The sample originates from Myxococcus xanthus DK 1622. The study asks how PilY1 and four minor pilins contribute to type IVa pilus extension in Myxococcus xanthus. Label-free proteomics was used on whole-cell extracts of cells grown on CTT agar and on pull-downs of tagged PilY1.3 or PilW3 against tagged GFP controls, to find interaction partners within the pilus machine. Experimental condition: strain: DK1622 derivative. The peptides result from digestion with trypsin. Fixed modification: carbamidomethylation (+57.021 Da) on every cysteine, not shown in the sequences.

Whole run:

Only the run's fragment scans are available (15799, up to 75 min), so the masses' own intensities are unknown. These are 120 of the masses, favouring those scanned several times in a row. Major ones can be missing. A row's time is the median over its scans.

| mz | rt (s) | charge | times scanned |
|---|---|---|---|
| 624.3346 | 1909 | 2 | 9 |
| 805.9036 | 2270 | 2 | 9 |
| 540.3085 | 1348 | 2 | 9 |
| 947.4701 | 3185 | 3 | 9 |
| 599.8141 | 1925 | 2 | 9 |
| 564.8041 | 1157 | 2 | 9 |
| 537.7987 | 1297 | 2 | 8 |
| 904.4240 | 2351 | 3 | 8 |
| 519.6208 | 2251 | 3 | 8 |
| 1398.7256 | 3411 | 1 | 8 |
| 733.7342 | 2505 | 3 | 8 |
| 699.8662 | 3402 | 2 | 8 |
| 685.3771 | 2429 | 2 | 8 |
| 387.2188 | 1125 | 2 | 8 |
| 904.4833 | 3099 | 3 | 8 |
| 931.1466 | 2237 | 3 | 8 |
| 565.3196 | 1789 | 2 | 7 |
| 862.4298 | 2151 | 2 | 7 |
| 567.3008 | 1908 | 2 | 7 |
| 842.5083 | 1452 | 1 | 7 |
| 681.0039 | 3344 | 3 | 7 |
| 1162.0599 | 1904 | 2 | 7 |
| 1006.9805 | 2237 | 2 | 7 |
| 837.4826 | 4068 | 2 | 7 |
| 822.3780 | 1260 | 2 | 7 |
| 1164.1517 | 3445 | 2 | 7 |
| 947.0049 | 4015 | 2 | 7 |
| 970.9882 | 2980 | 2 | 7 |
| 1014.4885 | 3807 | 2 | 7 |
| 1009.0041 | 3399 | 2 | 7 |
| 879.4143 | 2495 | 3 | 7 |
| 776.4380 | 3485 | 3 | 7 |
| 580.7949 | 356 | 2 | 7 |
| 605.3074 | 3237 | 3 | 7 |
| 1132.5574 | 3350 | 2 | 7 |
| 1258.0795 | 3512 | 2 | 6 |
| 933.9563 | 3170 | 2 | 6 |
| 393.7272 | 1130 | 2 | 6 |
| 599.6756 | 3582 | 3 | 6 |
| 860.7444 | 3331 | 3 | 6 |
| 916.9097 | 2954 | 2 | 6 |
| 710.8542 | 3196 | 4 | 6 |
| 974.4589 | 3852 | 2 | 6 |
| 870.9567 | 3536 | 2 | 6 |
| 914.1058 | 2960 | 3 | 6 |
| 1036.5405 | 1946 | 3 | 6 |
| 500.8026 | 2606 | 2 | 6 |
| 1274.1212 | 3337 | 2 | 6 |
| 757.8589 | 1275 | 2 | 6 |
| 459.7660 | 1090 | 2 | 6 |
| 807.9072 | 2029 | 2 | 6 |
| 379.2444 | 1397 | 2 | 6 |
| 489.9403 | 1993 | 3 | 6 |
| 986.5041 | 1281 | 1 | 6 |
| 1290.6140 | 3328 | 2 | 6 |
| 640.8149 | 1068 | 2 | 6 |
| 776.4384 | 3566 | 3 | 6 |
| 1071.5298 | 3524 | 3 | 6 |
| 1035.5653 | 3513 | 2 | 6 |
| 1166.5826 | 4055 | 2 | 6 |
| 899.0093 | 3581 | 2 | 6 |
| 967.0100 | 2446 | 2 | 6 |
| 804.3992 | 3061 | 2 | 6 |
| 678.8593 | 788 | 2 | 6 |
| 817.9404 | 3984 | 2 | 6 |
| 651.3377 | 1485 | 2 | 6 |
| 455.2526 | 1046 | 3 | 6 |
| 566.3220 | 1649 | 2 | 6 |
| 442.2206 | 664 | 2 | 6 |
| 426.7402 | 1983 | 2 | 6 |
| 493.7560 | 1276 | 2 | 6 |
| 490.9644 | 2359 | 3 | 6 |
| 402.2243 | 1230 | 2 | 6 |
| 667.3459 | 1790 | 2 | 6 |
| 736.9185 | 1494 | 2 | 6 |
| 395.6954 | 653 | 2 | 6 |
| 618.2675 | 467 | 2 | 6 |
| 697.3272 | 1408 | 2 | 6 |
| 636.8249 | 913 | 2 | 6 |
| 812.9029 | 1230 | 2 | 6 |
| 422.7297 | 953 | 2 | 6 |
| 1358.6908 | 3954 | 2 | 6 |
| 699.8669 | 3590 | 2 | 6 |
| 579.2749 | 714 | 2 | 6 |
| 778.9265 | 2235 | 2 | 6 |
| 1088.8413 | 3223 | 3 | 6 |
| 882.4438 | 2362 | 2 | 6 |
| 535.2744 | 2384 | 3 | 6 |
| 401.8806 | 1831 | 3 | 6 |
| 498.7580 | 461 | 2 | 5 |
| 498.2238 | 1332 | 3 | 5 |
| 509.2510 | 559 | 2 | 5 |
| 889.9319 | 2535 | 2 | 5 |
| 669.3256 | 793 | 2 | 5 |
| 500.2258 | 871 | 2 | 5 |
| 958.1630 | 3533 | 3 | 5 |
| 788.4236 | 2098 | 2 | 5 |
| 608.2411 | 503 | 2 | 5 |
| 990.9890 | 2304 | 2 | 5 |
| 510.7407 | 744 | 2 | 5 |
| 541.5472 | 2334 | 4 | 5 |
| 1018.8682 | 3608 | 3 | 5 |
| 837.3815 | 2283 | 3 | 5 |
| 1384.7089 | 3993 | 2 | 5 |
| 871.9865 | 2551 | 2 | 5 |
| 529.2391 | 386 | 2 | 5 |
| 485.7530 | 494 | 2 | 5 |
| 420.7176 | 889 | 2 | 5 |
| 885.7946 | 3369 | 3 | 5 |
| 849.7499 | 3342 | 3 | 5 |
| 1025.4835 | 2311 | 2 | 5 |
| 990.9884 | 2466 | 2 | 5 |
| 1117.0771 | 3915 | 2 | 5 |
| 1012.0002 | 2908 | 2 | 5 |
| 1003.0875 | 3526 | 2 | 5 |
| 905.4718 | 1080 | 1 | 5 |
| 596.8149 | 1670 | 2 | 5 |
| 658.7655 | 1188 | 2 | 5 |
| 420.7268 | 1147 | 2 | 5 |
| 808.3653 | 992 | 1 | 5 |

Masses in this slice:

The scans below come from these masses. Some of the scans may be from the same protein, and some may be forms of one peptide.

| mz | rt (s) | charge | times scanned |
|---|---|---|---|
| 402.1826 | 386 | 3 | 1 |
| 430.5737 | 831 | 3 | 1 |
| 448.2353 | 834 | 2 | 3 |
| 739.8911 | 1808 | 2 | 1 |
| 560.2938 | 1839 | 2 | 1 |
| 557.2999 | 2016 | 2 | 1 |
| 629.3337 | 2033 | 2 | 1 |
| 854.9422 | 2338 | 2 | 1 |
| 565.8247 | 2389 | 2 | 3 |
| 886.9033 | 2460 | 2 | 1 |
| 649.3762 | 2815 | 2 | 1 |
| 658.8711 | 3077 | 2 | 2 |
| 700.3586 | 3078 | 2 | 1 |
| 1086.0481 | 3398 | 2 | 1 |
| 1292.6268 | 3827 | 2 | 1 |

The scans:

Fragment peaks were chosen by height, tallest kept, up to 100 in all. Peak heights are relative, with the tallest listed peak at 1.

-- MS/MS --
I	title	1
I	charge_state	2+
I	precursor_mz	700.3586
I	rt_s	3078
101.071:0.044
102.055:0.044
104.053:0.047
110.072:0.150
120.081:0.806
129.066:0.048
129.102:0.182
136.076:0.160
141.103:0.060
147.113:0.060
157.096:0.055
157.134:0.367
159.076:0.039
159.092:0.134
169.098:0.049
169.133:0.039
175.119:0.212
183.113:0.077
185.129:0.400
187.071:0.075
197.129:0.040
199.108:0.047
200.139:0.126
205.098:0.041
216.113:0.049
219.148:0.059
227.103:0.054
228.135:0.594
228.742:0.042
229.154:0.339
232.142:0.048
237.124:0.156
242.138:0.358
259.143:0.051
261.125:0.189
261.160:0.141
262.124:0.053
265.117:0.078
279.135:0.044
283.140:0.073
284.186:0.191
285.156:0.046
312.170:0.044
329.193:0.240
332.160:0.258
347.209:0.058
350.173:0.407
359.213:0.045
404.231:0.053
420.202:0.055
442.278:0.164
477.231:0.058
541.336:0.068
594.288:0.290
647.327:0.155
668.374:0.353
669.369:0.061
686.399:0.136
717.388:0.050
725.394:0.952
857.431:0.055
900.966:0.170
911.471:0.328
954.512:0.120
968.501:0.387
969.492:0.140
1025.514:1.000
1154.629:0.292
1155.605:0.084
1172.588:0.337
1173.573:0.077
What it could be: {"AGVFGGWGPELGPR": "99%"}
Marked peaks: 175.12 (y1), 329.19 (y3), 442.28 (y4), 668.37 (y6), 725.39 (y7), 911.47 (y8), 968.50 (y9), 1025.51 (y10), 1172.59 (y11), 129.07 (b2), 228.14 (b3), 312.17 (y3-NH3), 101.07 (a2), 200.14 (a3), 129.10 (int GV-CO), 157.10 (int GV), 199.11 (int PE-CO), 205.10 (int FG), 227.10 (int PE), 102.06 (immonium E), 120.08 (immonium F), 159.09 (immonium W)

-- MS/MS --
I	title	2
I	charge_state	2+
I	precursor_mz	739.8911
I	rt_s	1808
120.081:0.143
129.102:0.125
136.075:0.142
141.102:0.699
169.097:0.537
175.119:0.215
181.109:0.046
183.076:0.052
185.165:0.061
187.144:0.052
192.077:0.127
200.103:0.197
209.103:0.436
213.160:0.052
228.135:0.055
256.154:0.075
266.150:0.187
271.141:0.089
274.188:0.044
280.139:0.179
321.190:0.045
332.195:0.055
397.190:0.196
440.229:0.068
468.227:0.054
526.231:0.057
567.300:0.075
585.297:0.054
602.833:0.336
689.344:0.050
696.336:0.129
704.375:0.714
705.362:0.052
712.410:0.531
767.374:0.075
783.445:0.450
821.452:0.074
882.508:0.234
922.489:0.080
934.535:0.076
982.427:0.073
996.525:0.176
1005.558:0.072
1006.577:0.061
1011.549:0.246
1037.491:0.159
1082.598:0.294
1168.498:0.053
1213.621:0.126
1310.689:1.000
What it could be: {"APPMAEVAPGQGVVR": "99%"}
Marked peaks: 175.12 (y1), 274.19 (y2), 712.41 (y7), 783.45 (y8), 882.51 (y9), 1011.55 (y10), 1082.60 (y11), 1310.69 (y13), 704.38 (y14^2), 169.10 (b2), 266.15 (b3), 397.19 (b4), 468.23 (b5), 696.34 (b7), 767.37 (b8), 141.10 (a2), 440.23 (a5), 526.23 (int PPMAE)

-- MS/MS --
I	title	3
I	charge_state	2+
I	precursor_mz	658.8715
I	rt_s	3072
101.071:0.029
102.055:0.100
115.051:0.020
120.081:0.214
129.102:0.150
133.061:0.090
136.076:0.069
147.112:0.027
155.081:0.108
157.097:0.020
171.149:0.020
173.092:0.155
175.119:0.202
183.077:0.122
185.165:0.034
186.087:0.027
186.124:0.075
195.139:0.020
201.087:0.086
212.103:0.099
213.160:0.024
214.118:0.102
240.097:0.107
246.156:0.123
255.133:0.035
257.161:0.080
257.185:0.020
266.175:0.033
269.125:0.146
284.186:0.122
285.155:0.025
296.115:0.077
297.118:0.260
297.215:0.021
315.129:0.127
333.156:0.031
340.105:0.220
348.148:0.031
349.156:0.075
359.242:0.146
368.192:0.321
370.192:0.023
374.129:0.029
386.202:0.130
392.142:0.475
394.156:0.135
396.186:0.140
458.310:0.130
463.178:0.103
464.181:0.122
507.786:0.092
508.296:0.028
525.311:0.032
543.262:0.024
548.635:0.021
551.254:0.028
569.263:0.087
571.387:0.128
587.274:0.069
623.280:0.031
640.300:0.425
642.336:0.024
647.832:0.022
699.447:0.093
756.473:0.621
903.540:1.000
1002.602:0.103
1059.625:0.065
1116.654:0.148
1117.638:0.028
What it could be: {"EAGGVFGQLVLAR": "99%"}
Marked peaks: 175.12 (y1), 246.16 (y2), 359.24 (y3), 458.31 (y4), 571.39 (y5), 699.45 (y6), 756.47 (y7), 903.54 (y8), 1002.60 (y9), 1059.63 (y10), 1116.65 (y11), 201.09 (b2), 315.13 (b4), 183.08 (b2-H2O), 240.10 (b3-H2O), 297.12 (b4-H2O), 396.19 (b5-H2O), 543.26 (b6-H2O), 102.06 (a1), 173.09 (a2), 115.05 (int GG), 129.10 (int GV-CO), 157.10 (int GV), 185.17 (int LV-CO), 186.09 (int GQ), 213.16 (int LV), 214.12 (int GGV), 285.16 (int AGGV), 333.16 (int FGQ), 101.07 (immonium Q), 120.08 (immonium F)

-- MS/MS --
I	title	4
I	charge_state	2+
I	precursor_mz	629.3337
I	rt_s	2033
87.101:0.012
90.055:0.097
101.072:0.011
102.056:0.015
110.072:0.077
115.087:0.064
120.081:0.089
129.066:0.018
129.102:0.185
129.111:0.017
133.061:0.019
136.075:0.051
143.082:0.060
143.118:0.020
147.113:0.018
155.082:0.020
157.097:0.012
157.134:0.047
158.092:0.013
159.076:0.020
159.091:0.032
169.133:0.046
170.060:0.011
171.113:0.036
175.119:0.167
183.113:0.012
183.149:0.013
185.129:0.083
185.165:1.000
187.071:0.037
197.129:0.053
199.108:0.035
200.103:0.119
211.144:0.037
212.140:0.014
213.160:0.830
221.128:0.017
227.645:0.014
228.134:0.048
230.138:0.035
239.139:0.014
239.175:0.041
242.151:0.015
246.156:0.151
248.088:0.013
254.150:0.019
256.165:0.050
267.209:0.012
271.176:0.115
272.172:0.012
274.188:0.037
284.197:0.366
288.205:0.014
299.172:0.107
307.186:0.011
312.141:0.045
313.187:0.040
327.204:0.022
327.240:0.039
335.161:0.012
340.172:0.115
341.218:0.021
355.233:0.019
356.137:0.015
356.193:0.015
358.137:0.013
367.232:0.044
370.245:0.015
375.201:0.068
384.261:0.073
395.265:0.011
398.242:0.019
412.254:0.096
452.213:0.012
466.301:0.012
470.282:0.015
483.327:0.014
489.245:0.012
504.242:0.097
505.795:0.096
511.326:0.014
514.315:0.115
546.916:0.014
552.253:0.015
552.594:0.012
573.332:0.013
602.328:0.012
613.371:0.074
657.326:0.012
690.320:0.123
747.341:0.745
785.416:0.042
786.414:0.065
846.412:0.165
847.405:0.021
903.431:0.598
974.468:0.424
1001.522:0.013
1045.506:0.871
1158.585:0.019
What it could be: {"VLAAGVGWEEAR": "99%"}
Marked peaks: 175.12 (y1), 246.16 (y2), 375.20 (y3), 504.24 (y4), 690.32 (y5), 747.34 (y6), 846.41 (y7), 903.43 (y8), 974.47 (y9), 1045.51 (y10), 1158.59 (y11), 213.16 (b2), 284.20 (b3), 355.23 (b4), 412.25 (b5), 511.33 (b6), 158.09 (y1-NH3), 185.17 (a2), 327.24 (a4), 384.26 (a5), 483.33 (a6), 101.07 (int AG-CO), 115.09 (int AA-CO), 129.07 (int AG), 129.10 (int GV-CO), 143.08 (int AA), 157.10 (int GV), 157.13 (int LA-CO), 185.13 (int LA), 200.10 (int AAG), 228.13 (int AGV), 256.17 (int LAA), 299.17 (int AAGV), 313.19 (int LAAG), 102.06 (immonium E), 159.09 (immonium W)

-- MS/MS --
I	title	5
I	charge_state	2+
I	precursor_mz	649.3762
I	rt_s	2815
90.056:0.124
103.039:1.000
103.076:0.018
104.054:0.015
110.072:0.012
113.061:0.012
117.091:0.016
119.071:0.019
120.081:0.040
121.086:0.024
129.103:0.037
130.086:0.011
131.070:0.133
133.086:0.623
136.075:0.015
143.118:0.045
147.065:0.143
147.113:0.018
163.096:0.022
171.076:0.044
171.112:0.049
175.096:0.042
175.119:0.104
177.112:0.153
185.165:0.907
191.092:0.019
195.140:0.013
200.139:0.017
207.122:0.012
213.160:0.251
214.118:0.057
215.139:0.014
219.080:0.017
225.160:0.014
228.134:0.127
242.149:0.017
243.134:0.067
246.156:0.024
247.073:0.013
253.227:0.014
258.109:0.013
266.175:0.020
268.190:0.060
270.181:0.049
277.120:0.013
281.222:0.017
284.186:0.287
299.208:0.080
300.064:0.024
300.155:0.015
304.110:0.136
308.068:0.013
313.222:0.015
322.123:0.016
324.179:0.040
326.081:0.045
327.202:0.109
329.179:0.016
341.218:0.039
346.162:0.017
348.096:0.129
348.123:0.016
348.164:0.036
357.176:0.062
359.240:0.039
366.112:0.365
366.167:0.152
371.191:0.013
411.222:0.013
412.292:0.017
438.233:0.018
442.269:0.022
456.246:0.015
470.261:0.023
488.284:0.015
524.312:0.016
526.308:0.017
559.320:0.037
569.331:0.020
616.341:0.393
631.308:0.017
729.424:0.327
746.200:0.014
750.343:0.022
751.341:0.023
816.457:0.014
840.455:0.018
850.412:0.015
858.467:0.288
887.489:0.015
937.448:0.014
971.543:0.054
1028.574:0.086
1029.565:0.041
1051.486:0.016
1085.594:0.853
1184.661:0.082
What it could be: {"IVGGLELGAELAR": "99%"}
Marked peaks: 175.12 (y1), 246.16 (y2), 359.24 (y3), 488.28 (y4), 559.32 (y5), 616.34 (y6), 729.42 (y7), 858.47 (y8), 971.54 (y9), 1028.57 (y10), 1085.59 (y11), 1184.66 (y12), 213.16 (b2), 270.18 (b3), 327.20 (b4), 569.33 (b6), 840.46 (y8-H2O), 185.17 (a2), 299.21 (a4), 143.12 (int GL-CO), 171.11 (int GL), 214.12 (int VGG), 215.14 (int LE-CO), 228.13 (int GGL), 242.15 (int LGA), 243.13 (int LE), 258.11 (int GAE), 300.16 (int GLE), 357.18 (int GGLE), 371.19 (int ELGA)

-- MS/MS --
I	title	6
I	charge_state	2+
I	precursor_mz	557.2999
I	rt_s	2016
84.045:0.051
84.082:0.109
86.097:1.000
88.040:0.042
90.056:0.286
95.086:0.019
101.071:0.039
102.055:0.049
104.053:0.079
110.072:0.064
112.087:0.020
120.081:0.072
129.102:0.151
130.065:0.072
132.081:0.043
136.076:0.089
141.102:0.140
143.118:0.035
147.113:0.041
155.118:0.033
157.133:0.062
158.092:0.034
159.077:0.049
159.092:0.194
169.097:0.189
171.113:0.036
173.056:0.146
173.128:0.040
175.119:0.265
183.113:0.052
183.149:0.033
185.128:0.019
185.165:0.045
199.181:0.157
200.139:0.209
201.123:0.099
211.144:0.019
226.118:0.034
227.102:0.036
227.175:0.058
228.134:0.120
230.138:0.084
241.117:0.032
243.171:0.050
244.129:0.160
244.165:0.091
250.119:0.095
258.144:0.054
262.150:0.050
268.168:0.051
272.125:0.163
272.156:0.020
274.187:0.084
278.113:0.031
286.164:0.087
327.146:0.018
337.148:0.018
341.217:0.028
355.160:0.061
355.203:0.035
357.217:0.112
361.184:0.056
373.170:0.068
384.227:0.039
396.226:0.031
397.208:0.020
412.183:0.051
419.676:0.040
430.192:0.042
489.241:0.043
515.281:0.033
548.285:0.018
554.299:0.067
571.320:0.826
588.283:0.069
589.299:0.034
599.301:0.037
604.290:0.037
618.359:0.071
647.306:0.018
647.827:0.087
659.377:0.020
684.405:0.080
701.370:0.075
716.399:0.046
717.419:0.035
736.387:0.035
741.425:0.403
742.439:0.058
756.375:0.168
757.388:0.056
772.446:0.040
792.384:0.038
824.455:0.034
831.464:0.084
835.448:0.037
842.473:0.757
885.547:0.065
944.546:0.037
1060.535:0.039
What it could be: {"DGVTGLPLGER": "99%"}
Marked peaks: 175.12 (y1), 361.18 (y3), 571.32 (y5), 286.16 (y5^2), 684.41 (y6), 741.43 (y7), 842.47 (y8), 173.06 (b2), 272.13 (b3), 373.17 (b4), 430.19 (b5), 158.09 (y1-NH3), 554.30 (y5-NH3), 824.46 (y8-H2O), 355.16 (b4-H2O), 412.18 (b5-H2O), 88.04 (a1), 244.13 (a3), 143.12 (int GL-CO), 159.08 (int TG), 171.11 (int GL), 173.13 (int VT-CO), 183.11 (int VT-H2O), 183.15 (int LP-CO), 201.12 (int VT), 211.14 (int LP), 258.14 (int GVT), 397.21 (int PLGE), 84.05 (immonium E-H2O), 86.10 (immonium L/I), 102.06 (immonium E), 112.09 (immonium R-NH3)

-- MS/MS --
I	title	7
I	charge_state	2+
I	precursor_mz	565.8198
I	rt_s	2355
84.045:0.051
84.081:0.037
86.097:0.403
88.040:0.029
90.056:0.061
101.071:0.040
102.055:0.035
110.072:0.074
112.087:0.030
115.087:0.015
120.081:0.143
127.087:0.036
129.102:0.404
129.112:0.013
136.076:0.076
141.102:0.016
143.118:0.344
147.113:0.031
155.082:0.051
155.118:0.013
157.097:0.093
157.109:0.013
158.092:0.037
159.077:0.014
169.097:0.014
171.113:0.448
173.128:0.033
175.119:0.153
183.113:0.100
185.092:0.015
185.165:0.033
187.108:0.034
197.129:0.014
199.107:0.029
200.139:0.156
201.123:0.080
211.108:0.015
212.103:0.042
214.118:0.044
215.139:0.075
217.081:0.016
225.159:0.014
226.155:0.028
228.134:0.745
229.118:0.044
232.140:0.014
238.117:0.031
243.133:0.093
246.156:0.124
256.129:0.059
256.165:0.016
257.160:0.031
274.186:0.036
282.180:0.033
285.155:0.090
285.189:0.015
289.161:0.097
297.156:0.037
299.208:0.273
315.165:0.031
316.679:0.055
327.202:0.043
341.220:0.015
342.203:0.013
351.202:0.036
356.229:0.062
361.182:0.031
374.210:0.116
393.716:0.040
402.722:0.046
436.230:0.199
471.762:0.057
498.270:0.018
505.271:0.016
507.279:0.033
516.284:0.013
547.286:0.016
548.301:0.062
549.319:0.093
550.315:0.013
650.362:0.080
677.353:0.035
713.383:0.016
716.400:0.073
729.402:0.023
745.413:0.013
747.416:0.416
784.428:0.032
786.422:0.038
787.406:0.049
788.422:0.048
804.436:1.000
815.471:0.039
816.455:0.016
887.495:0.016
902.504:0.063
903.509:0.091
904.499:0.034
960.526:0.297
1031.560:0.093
What it could be: {"VAGVGPTLFGGR": "99%"}
Marked peaks: 175.12 (y1), 232.14 (y2), 289.16 (y3), 436.23 (y4), 549.32 (y5), 650.36 (y6), 747.42 (y7), 374.21 (y7^2), 804.44 (y8), 402.72 (y8^2), 903.51 (y9), 960.53 (y10), 1031.56 (y11), 516.28 (y11^2), 171.11 (b2), 228.13 (b3), 327.20 (b4), 157.11 (y1-H2O), 158.09 (y1-NH3), 316.68 (y6-H2O^2), 729.40 (y7-H2O), 786.42 (y8-H2O), 787.41 (y8-NH3), 393.72 (y8-H2O^2), 471.76 (y10-H2O^2), 507.28 (y11-H2O^2), 143.12 (a2), 200.14 (a3), 299.21 (a4), 127.09 (int GP-CO), 129.10 (int GV-CO), 155.08 (int GP), 157.10 (int GV), 197.13 (int TL-H2O), 199.11 (int PT), 214.12 (int GVG), 215.14 (int TL), 238.12 (int GPT-H2O), 256.13 (int GPT), 285.16 (int AGVG), 86.10 (immonium L/I), 112.09 (immonium R-NH3), 120.08 (immonium F), 129.11 (immonium R)

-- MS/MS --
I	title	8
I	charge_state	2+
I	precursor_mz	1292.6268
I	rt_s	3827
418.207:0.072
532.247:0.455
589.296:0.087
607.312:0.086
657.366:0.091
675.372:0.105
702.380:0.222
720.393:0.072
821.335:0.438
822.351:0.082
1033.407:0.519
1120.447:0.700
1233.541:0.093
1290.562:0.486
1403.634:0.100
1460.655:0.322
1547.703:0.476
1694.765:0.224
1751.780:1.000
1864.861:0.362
What it could be: {"LATGYTLLGFSGLGLSPDSSDNQDR": "99%"}
Marked peaks: 418.21 (y3), 532.25 (y4), 821.34 (y7), 1033.41 (y9), 1120.45 (y10), 1233.54 (y11), 1290.56 (y12), 1403.63 (y13), 1460.66 (y14), 1547.70 (y15), 1694.77 (y16), 1751.78 (y17), 1864.86 (y18), 607.31 (b6), 720.39 (b7), 589.30 (b6-H2O), 702.38 (b7-H2O)

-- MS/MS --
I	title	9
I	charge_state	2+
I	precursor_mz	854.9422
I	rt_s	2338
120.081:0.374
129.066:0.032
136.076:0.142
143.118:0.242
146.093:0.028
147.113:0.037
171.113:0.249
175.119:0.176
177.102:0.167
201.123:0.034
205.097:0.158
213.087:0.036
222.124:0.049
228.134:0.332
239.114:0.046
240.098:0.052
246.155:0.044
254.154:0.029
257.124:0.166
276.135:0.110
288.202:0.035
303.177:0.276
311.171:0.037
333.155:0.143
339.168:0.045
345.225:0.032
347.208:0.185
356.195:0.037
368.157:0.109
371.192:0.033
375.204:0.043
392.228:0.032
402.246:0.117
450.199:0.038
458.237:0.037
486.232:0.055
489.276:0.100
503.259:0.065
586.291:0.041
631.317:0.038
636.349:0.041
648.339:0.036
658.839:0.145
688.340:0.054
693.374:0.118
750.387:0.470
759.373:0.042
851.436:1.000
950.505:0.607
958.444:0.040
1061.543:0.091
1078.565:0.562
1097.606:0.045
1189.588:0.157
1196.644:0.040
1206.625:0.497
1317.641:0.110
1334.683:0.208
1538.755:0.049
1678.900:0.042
What it could be: {"AVGFQQQVTGGFSVGAR": "99%"}
Marked peaks: 175.12 (y1), 246.16 (y2), 303.18 (y3), 402.25 (y4), 489.28 (y5), 636.35 (y6), 693.37 (y7), 750.39 (y8), 851.44 (y9), 950.51 (y10), 1078.57 (y11), 1206.63 (y12), 1334.68 (y13), 1538.76 (y15), 171.11 (b2), 228.13 (b3), 375.20 (b4), 503.26 (b5), 631.32 (b6), 759.37 (b7), 1061.54 (y11-NH3), 1189.59 (y12-NH3), 1317.64 (y13-NH3), 658.84 (y13-H2O^2), 486.23 (b5-NH3), 143.12 (a2), 347.21 (a4), 129.07 (int GA), 177.10 (int GF-CO), 201.12 (int VT), 205.10 (int GF), 257.12 (int QQ), 276.14 (int FQ), 333.16 (int GFQ), 356.20 (int QQV), 120.08 (immonium F)

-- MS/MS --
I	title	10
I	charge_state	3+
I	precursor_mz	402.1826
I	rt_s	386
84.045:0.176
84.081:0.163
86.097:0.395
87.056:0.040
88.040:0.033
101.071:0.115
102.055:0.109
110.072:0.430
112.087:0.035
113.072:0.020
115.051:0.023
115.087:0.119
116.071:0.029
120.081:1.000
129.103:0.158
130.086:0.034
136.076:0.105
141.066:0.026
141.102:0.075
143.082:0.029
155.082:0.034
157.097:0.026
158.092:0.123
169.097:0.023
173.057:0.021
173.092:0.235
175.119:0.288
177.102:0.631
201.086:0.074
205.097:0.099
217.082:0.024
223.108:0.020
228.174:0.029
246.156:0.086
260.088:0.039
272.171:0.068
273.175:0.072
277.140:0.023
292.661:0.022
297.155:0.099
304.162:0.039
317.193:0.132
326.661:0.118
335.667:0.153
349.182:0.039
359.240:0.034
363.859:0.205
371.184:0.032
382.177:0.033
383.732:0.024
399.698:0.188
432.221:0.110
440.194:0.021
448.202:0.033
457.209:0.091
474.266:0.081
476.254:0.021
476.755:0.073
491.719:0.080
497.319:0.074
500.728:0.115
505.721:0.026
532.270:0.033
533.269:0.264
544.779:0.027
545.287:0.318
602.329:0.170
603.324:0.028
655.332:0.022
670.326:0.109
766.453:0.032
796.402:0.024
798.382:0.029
What it could be: {"GFSDGAHTDAAR": "99%"}
Marked peaks: 175.12 (y1), 246.16 (y2), 317.19 (y3), 432.22 (y4), 533.27 (y5), 670.33 (y6), 335.67 (y6^2), 371.18 (y7^2), 798.38 (y8), 399.70 (y8^2), 457.21 (y9^2), 500.73 (y10^2), 205.10 (b2), 158.09 (y1-NH3), 326.66 (y6-H2O^2), 448.20 (y9-H2O^2), 491.72 (y10-H2O^2), 177.10 (a2), 115.09 (int AA-CO), 143.08 (int AA), 173.06 (int DG), 217.08 (int TD), 260.09 (int SDG), 88.04 (immonium D), 110.07 (immonium H), 112.09 (immonium R-NH3), 120.08 (immonium F)

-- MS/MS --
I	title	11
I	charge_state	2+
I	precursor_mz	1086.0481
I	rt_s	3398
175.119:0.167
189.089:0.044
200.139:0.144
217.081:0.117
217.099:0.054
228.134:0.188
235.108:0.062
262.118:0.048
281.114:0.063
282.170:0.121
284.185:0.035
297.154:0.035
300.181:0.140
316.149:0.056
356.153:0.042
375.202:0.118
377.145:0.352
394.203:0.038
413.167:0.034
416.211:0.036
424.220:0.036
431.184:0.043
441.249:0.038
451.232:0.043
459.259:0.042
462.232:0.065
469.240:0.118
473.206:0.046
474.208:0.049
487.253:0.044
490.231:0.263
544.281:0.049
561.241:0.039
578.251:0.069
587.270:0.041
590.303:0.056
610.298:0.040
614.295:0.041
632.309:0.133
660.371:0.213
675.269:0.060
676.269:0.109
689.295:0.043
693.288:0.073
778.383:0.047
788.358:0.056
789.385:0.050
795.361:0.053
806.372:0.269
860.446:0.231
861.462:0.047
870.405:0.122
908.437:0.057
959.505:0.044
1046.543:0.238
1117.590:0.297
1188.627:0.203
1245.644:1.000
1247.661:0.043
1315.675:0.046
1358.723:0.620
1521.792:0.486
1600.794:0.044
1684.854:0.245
What it could be: {"ATGGSLYYLGAASVAEGSELVR": "99%"}
Marked peaks: 175.12 (y1), 660.37 (y6), 860.45 (y8), 959.51 (y9), 1046.54 (y10), 1117.59 (y11), 1188.63 (y12), 1245.64 (y13), 1358.72 (y14), 1521.79 (y15), 1684.85 (y16), 487.25 (b6), 356.15 (b5-H2O), 469.24 (b6-H2O), 632.31 (b7-H2O), 795.36 (b8-H2O), 908.44 (b9-H2O), 459.26 (a6), 189.09 (int SE-CO), 217.08 (int SE)

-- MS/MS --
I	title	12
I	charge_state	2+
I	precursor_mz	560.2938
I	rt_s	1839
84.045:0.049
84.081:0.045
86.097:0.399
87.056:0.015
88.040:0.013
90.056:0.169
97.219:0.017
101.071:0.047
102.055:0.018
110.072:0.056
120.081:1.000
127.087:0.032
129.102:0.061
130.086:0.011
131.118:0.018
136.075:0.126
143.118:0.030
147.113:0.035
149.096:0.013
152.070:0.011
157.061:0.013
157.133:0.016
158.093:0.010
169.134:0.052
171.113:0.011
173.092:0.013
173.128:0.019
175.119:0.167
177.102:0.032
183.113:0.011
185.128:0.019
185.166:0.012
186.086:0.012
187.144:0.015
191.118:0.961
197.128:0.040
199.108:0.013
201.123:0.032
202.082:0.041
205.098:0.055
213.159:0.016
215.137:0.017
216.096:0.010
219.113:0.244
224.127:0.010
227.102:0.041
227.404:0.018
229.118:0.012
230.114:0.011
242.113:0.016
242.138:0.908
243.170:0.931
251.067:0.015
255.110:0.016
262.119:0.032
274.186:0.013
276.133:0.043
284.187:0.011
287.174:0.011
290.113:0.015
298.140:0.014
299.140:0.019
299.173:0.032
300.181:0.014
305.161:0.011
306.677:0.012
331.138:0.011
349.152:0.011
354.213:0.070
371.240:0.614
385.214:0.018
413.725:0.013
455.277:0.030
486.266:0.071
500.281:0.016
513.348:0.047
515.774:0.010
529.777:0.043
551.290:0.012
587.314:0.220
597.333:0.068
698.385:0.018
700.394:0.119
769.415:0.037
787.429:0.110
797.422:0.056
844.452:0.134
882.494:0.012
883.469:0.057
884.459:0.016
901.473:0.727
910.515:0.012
What it could be: {"AFGGSLTDPVR": "99%"}
Marked peaks: 175.12 (y1), 274.19 (y2), 371.24 (y3), 486.27 (y4), 587.31 (y5), 700.39 (y6), 787.43 (y7), 844.45 (y8), 901.47 (y9), 219.11 (b2), 276.13 (b3), 158.09 (y1-NH3), 354.21 (y3-NH3), 769.42 (y7-H2O), 385.21 (y7-H2O^2), 413.73 (y8-H2O^2), 883.47 (y9-H2O), 515.77 (y10-H2O^2), 191.12 (a2), 551.29 (p-H2O^2), 169.13 (int PV-CO), 173.13 (int SL-CO), 177.10 (int FG-CO), 183.11 (int SL-H2O), 187.14 (int LT-CO), 197.13 (int PV), 201.12 (int SL), 202.08 (int GGS), 205.10 (int FG), 215.14 (int LT), 262.12 (int FGG), 349.15 (int FGGS), 86.10 (immonium L/I), 88.04 (immonium D), 120.08 (immonium F)

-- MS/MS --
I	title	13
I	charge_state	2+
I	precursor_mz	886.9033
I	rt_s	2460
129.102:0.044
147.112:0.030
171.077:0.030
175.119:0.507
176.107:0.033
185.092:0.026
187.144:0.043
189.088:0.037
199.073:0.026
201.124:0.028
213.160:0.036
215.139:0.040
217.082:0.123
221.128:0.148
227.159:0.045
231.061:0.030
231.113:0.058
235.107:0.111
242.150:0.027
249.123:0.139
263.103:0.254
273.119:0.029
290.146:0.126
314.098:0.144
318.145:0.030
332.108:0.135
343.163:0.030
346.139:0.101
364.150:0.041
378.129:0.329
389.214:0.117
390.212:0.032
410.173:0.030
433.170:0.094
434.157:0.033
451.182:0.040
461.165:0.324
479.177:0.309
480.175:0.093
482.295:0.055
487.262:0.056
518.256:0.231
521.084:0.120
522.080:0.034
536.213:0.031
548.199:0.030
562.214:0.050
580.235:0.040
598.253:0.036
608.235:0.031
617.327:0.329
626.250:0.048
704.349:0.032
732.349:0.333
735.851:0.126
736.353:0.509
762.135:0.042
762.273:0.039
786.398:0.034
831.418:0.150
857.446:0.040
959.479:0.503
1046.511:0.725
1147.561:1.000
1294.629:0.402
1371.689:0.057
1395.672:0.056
What it could be: {"FDDTFTSAGVDVEVDR": "99%"}
Marked peaks: 175.12 (y1), 290.15 (y2), 389.21 (y3), 518.26 (y4), 617.33 (y5), 732.35 (y6), 831.42 (y7), 959.48 (y9), 1046.51 (y10), 1147.56 (y11), 1294.63 (y12), 1395.67 (y13), 263.10 (b2), 378.13 (b3), 479.18 (b4), 626.25 (b5), 273.12 (y2-NH3), 461.17 (b4-H2O), 608.24 (b5-H2O), 235.11 (a2), 451.18 (a4), 598.25 (a5), 171.08 (int TS-H2O), 189.09 (int TS), 199.07 (int DT-H2O), 217.08 (int DT), 221.13 (int TF-CO), 231.06 (int DD), 231.11 (int TF-H2O), 249.12 (int TF), 314.10 (int DDT-H2O), 332.11 (int DDT), 343.16 (int AGVD), 346.14 (int DTF-H2O), 364.15 (int DTF)

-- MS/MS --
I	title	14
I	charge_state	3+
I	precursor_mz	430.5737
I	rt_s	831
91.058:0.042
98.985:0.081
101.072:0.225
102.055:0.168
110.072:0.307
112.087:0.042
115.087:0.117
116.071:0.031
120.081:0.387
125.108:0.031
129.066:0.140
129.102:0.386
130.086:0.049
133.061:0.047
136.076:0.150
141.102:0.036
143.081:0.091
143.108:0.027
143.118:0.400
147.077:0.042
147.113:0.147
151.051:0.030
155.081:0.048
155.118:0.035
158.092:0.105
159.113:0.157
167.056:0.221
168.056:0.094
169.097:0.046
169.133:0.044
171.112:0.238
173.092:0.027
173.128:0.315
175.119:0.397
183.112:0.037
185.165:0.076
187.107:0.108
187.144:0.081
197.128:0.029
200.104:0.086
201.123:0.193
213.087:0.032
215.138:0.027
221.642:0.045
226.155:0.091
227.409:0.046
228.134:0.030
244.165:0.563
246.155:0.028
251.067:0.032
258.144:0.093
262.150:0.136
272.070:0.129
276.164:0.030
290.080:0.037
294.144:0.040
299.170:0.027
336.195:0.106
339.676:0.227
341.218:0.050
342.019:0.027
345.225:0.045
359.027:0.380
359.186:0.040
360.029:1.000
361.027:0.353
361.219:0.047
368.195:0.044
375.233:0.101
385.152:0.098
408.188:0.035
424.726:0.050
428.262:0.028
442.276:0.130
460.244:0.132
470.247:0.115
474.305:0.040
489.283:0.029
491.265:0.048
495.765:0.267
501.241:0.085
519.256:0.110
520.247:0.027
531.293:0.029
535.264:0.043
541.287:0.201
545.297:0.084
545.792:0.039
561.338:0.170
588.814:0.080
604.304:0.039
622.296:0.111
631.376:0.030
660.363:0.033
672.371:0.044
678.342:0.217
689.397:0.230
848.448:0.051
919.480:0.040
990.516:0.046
What it could be: {"LSVAAGLHAGHTR": "99%"}
Marked peaks: 175.12 (y1), 276.16 (y2), 470.25 (y4), 541.29 (y5), 678.34 (y6), 339.68 (y6^2), 848.45 (y8), 424.73 (y8^2), 919.48 (y9), 460.24 (y9^2), 990.52 (y10), 495.77 (y10^2), 545.30 (y11^2), 588.81 (y12^2), 201.12 (b2), 158.09 (y1-NH3), 183.11 (b2-H2O), 173.13 (a2), 200.10 (int AAG), 258.14 (int SVA), 299.17 (int VAAG), 110.07 (immonium H), 112.09 (immonium R-NH3)

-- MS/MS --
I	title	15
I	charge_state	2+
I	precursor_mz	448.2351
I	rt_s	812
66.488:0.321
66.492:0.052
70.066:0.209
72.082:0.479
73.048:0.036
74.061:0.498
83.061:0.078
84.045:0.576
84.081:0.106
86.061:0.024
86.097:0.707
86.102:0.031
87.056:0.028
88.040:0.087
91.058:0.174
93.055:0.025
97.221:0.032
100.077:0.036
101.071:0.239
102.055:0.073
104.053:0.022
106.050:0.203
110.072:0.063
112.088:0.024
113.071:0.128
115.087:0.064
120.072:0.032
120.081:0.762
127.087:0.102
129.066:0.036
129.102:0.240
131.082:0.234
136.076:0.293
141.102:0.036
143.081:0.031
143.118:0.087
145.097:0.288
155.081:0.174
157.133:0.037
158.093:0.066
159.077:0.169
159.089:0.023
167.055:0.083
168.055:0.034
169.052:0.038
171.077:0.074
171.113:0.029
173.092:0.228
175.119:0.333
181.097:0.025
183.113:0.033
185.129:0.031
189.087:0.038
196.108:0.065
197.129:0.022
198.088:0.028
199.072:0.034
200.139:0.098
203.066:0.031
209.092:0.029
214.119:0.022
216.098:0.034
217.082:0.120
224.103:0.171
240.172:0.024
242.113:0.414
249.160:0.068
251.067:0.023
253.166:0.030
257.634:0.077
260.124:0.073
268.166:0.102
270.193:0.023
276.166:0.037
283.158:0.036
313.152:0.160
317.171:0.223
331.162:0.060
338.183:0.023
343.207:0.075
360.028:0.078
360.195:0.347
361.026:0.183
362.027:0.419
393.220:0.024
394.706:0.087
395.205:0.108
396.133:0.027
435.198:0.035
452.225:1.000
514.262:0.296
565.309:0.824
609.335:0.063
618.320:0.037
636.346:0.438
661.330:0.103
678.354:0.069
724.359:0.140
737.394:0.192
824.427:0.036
What it could be: {"ASTALGGYR": "99%"}
Marked peaks: 175.12 (y1), 338.18 (y2), 395.21 (y3), 452.23 (y4), 565.31 (y5), 283.16 (y5^2), 636.35 (y6), 737.39 (y7), 824.43 (y8), 159.08 (b2), 260.12 (b3), 331.16 (b4), 158.09 (y1-NH3), 435.20 (y4-NH3), 360.20 (y7-H2O^2), 242.11 (b3-H2O), 313.15 (b4-H2O), 131.08 (a2), 74.06 (immonium T), 86.10 (immonium L/I), 112.09 (immonium R-NH3), 136.08 (immonium Y)

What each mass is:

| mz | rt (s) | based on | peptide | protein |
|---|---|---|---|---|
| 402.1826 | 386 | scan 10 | GFSDGAHTDAAR | Flagellar motor protein (Q1D412) |
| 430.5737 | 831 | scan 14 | LSVAAGLHAGHTR | Flagellar motor protein (Q1D412) |
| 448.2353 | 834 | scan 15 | ASTALGGYR | Flagellar motor protein (Q1D412) |
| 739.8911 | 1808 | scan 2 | APPMAEVAPGQGVVR | Flagellar motor protein (Q1D412) |
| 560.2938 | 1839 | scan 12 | AFGGSLTDPVR | Flagellar motor protein (Q1D412) |
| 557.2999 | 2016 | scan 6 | DGVTGLPLGER | Flagellar motor protein (Q1D412) |
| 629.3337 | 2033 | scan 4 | VLAAGVGWEEAR | Flagellar motor protein (Q1D412) |
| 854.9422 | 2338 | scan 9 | AVGFQQQVTGGFSVGAR | Flagellar motor protein (Q1D412) |
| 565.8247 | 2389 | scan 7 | VAGVGPTLFGGR | Flagellar motor protein (Q1D412) |
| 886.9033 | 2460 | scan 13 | FDDTFTSAGVDVEVDR | Flagellar motor protein (Q1D412) |
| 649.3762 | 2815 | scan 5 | IVGGLELGAELAR | Flagellar motor protein (Q1D412) |
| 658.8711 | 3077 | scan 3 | EAGGVFGQLVLAR | Flagellar motor protein (Q1D412) |
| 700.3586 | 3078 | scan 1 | AGVFGGWGPELGPR | Flagellar motor protein (Q1D412) |
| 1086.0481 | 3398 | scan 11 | ATGGSLYYLGAASVAEGSELVR | Flagellar motor protein (Q1D412) |
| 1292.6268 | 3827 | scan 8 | LATGYTLLGFSGLGLSPDSSDNQDR | Flagellar motor protein (Q1D412) |

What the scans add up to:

- Scans 1, 2, 3, 4, 5, 6, 7, 8, 9, 10, 11, 12, 13, 14 and 15: 15 peptides of Flagellar motor protein (MXAN_4440, Q1D412). These scans cover residues 153-167, 478-488, 501-522, 527-537, 632-640, 707-718, 760-771, 788-799, 834-849, 853-866, 931-947, 965-977, 1095-1107, 1126-1138 and 1165-1189 of its 1198 residues.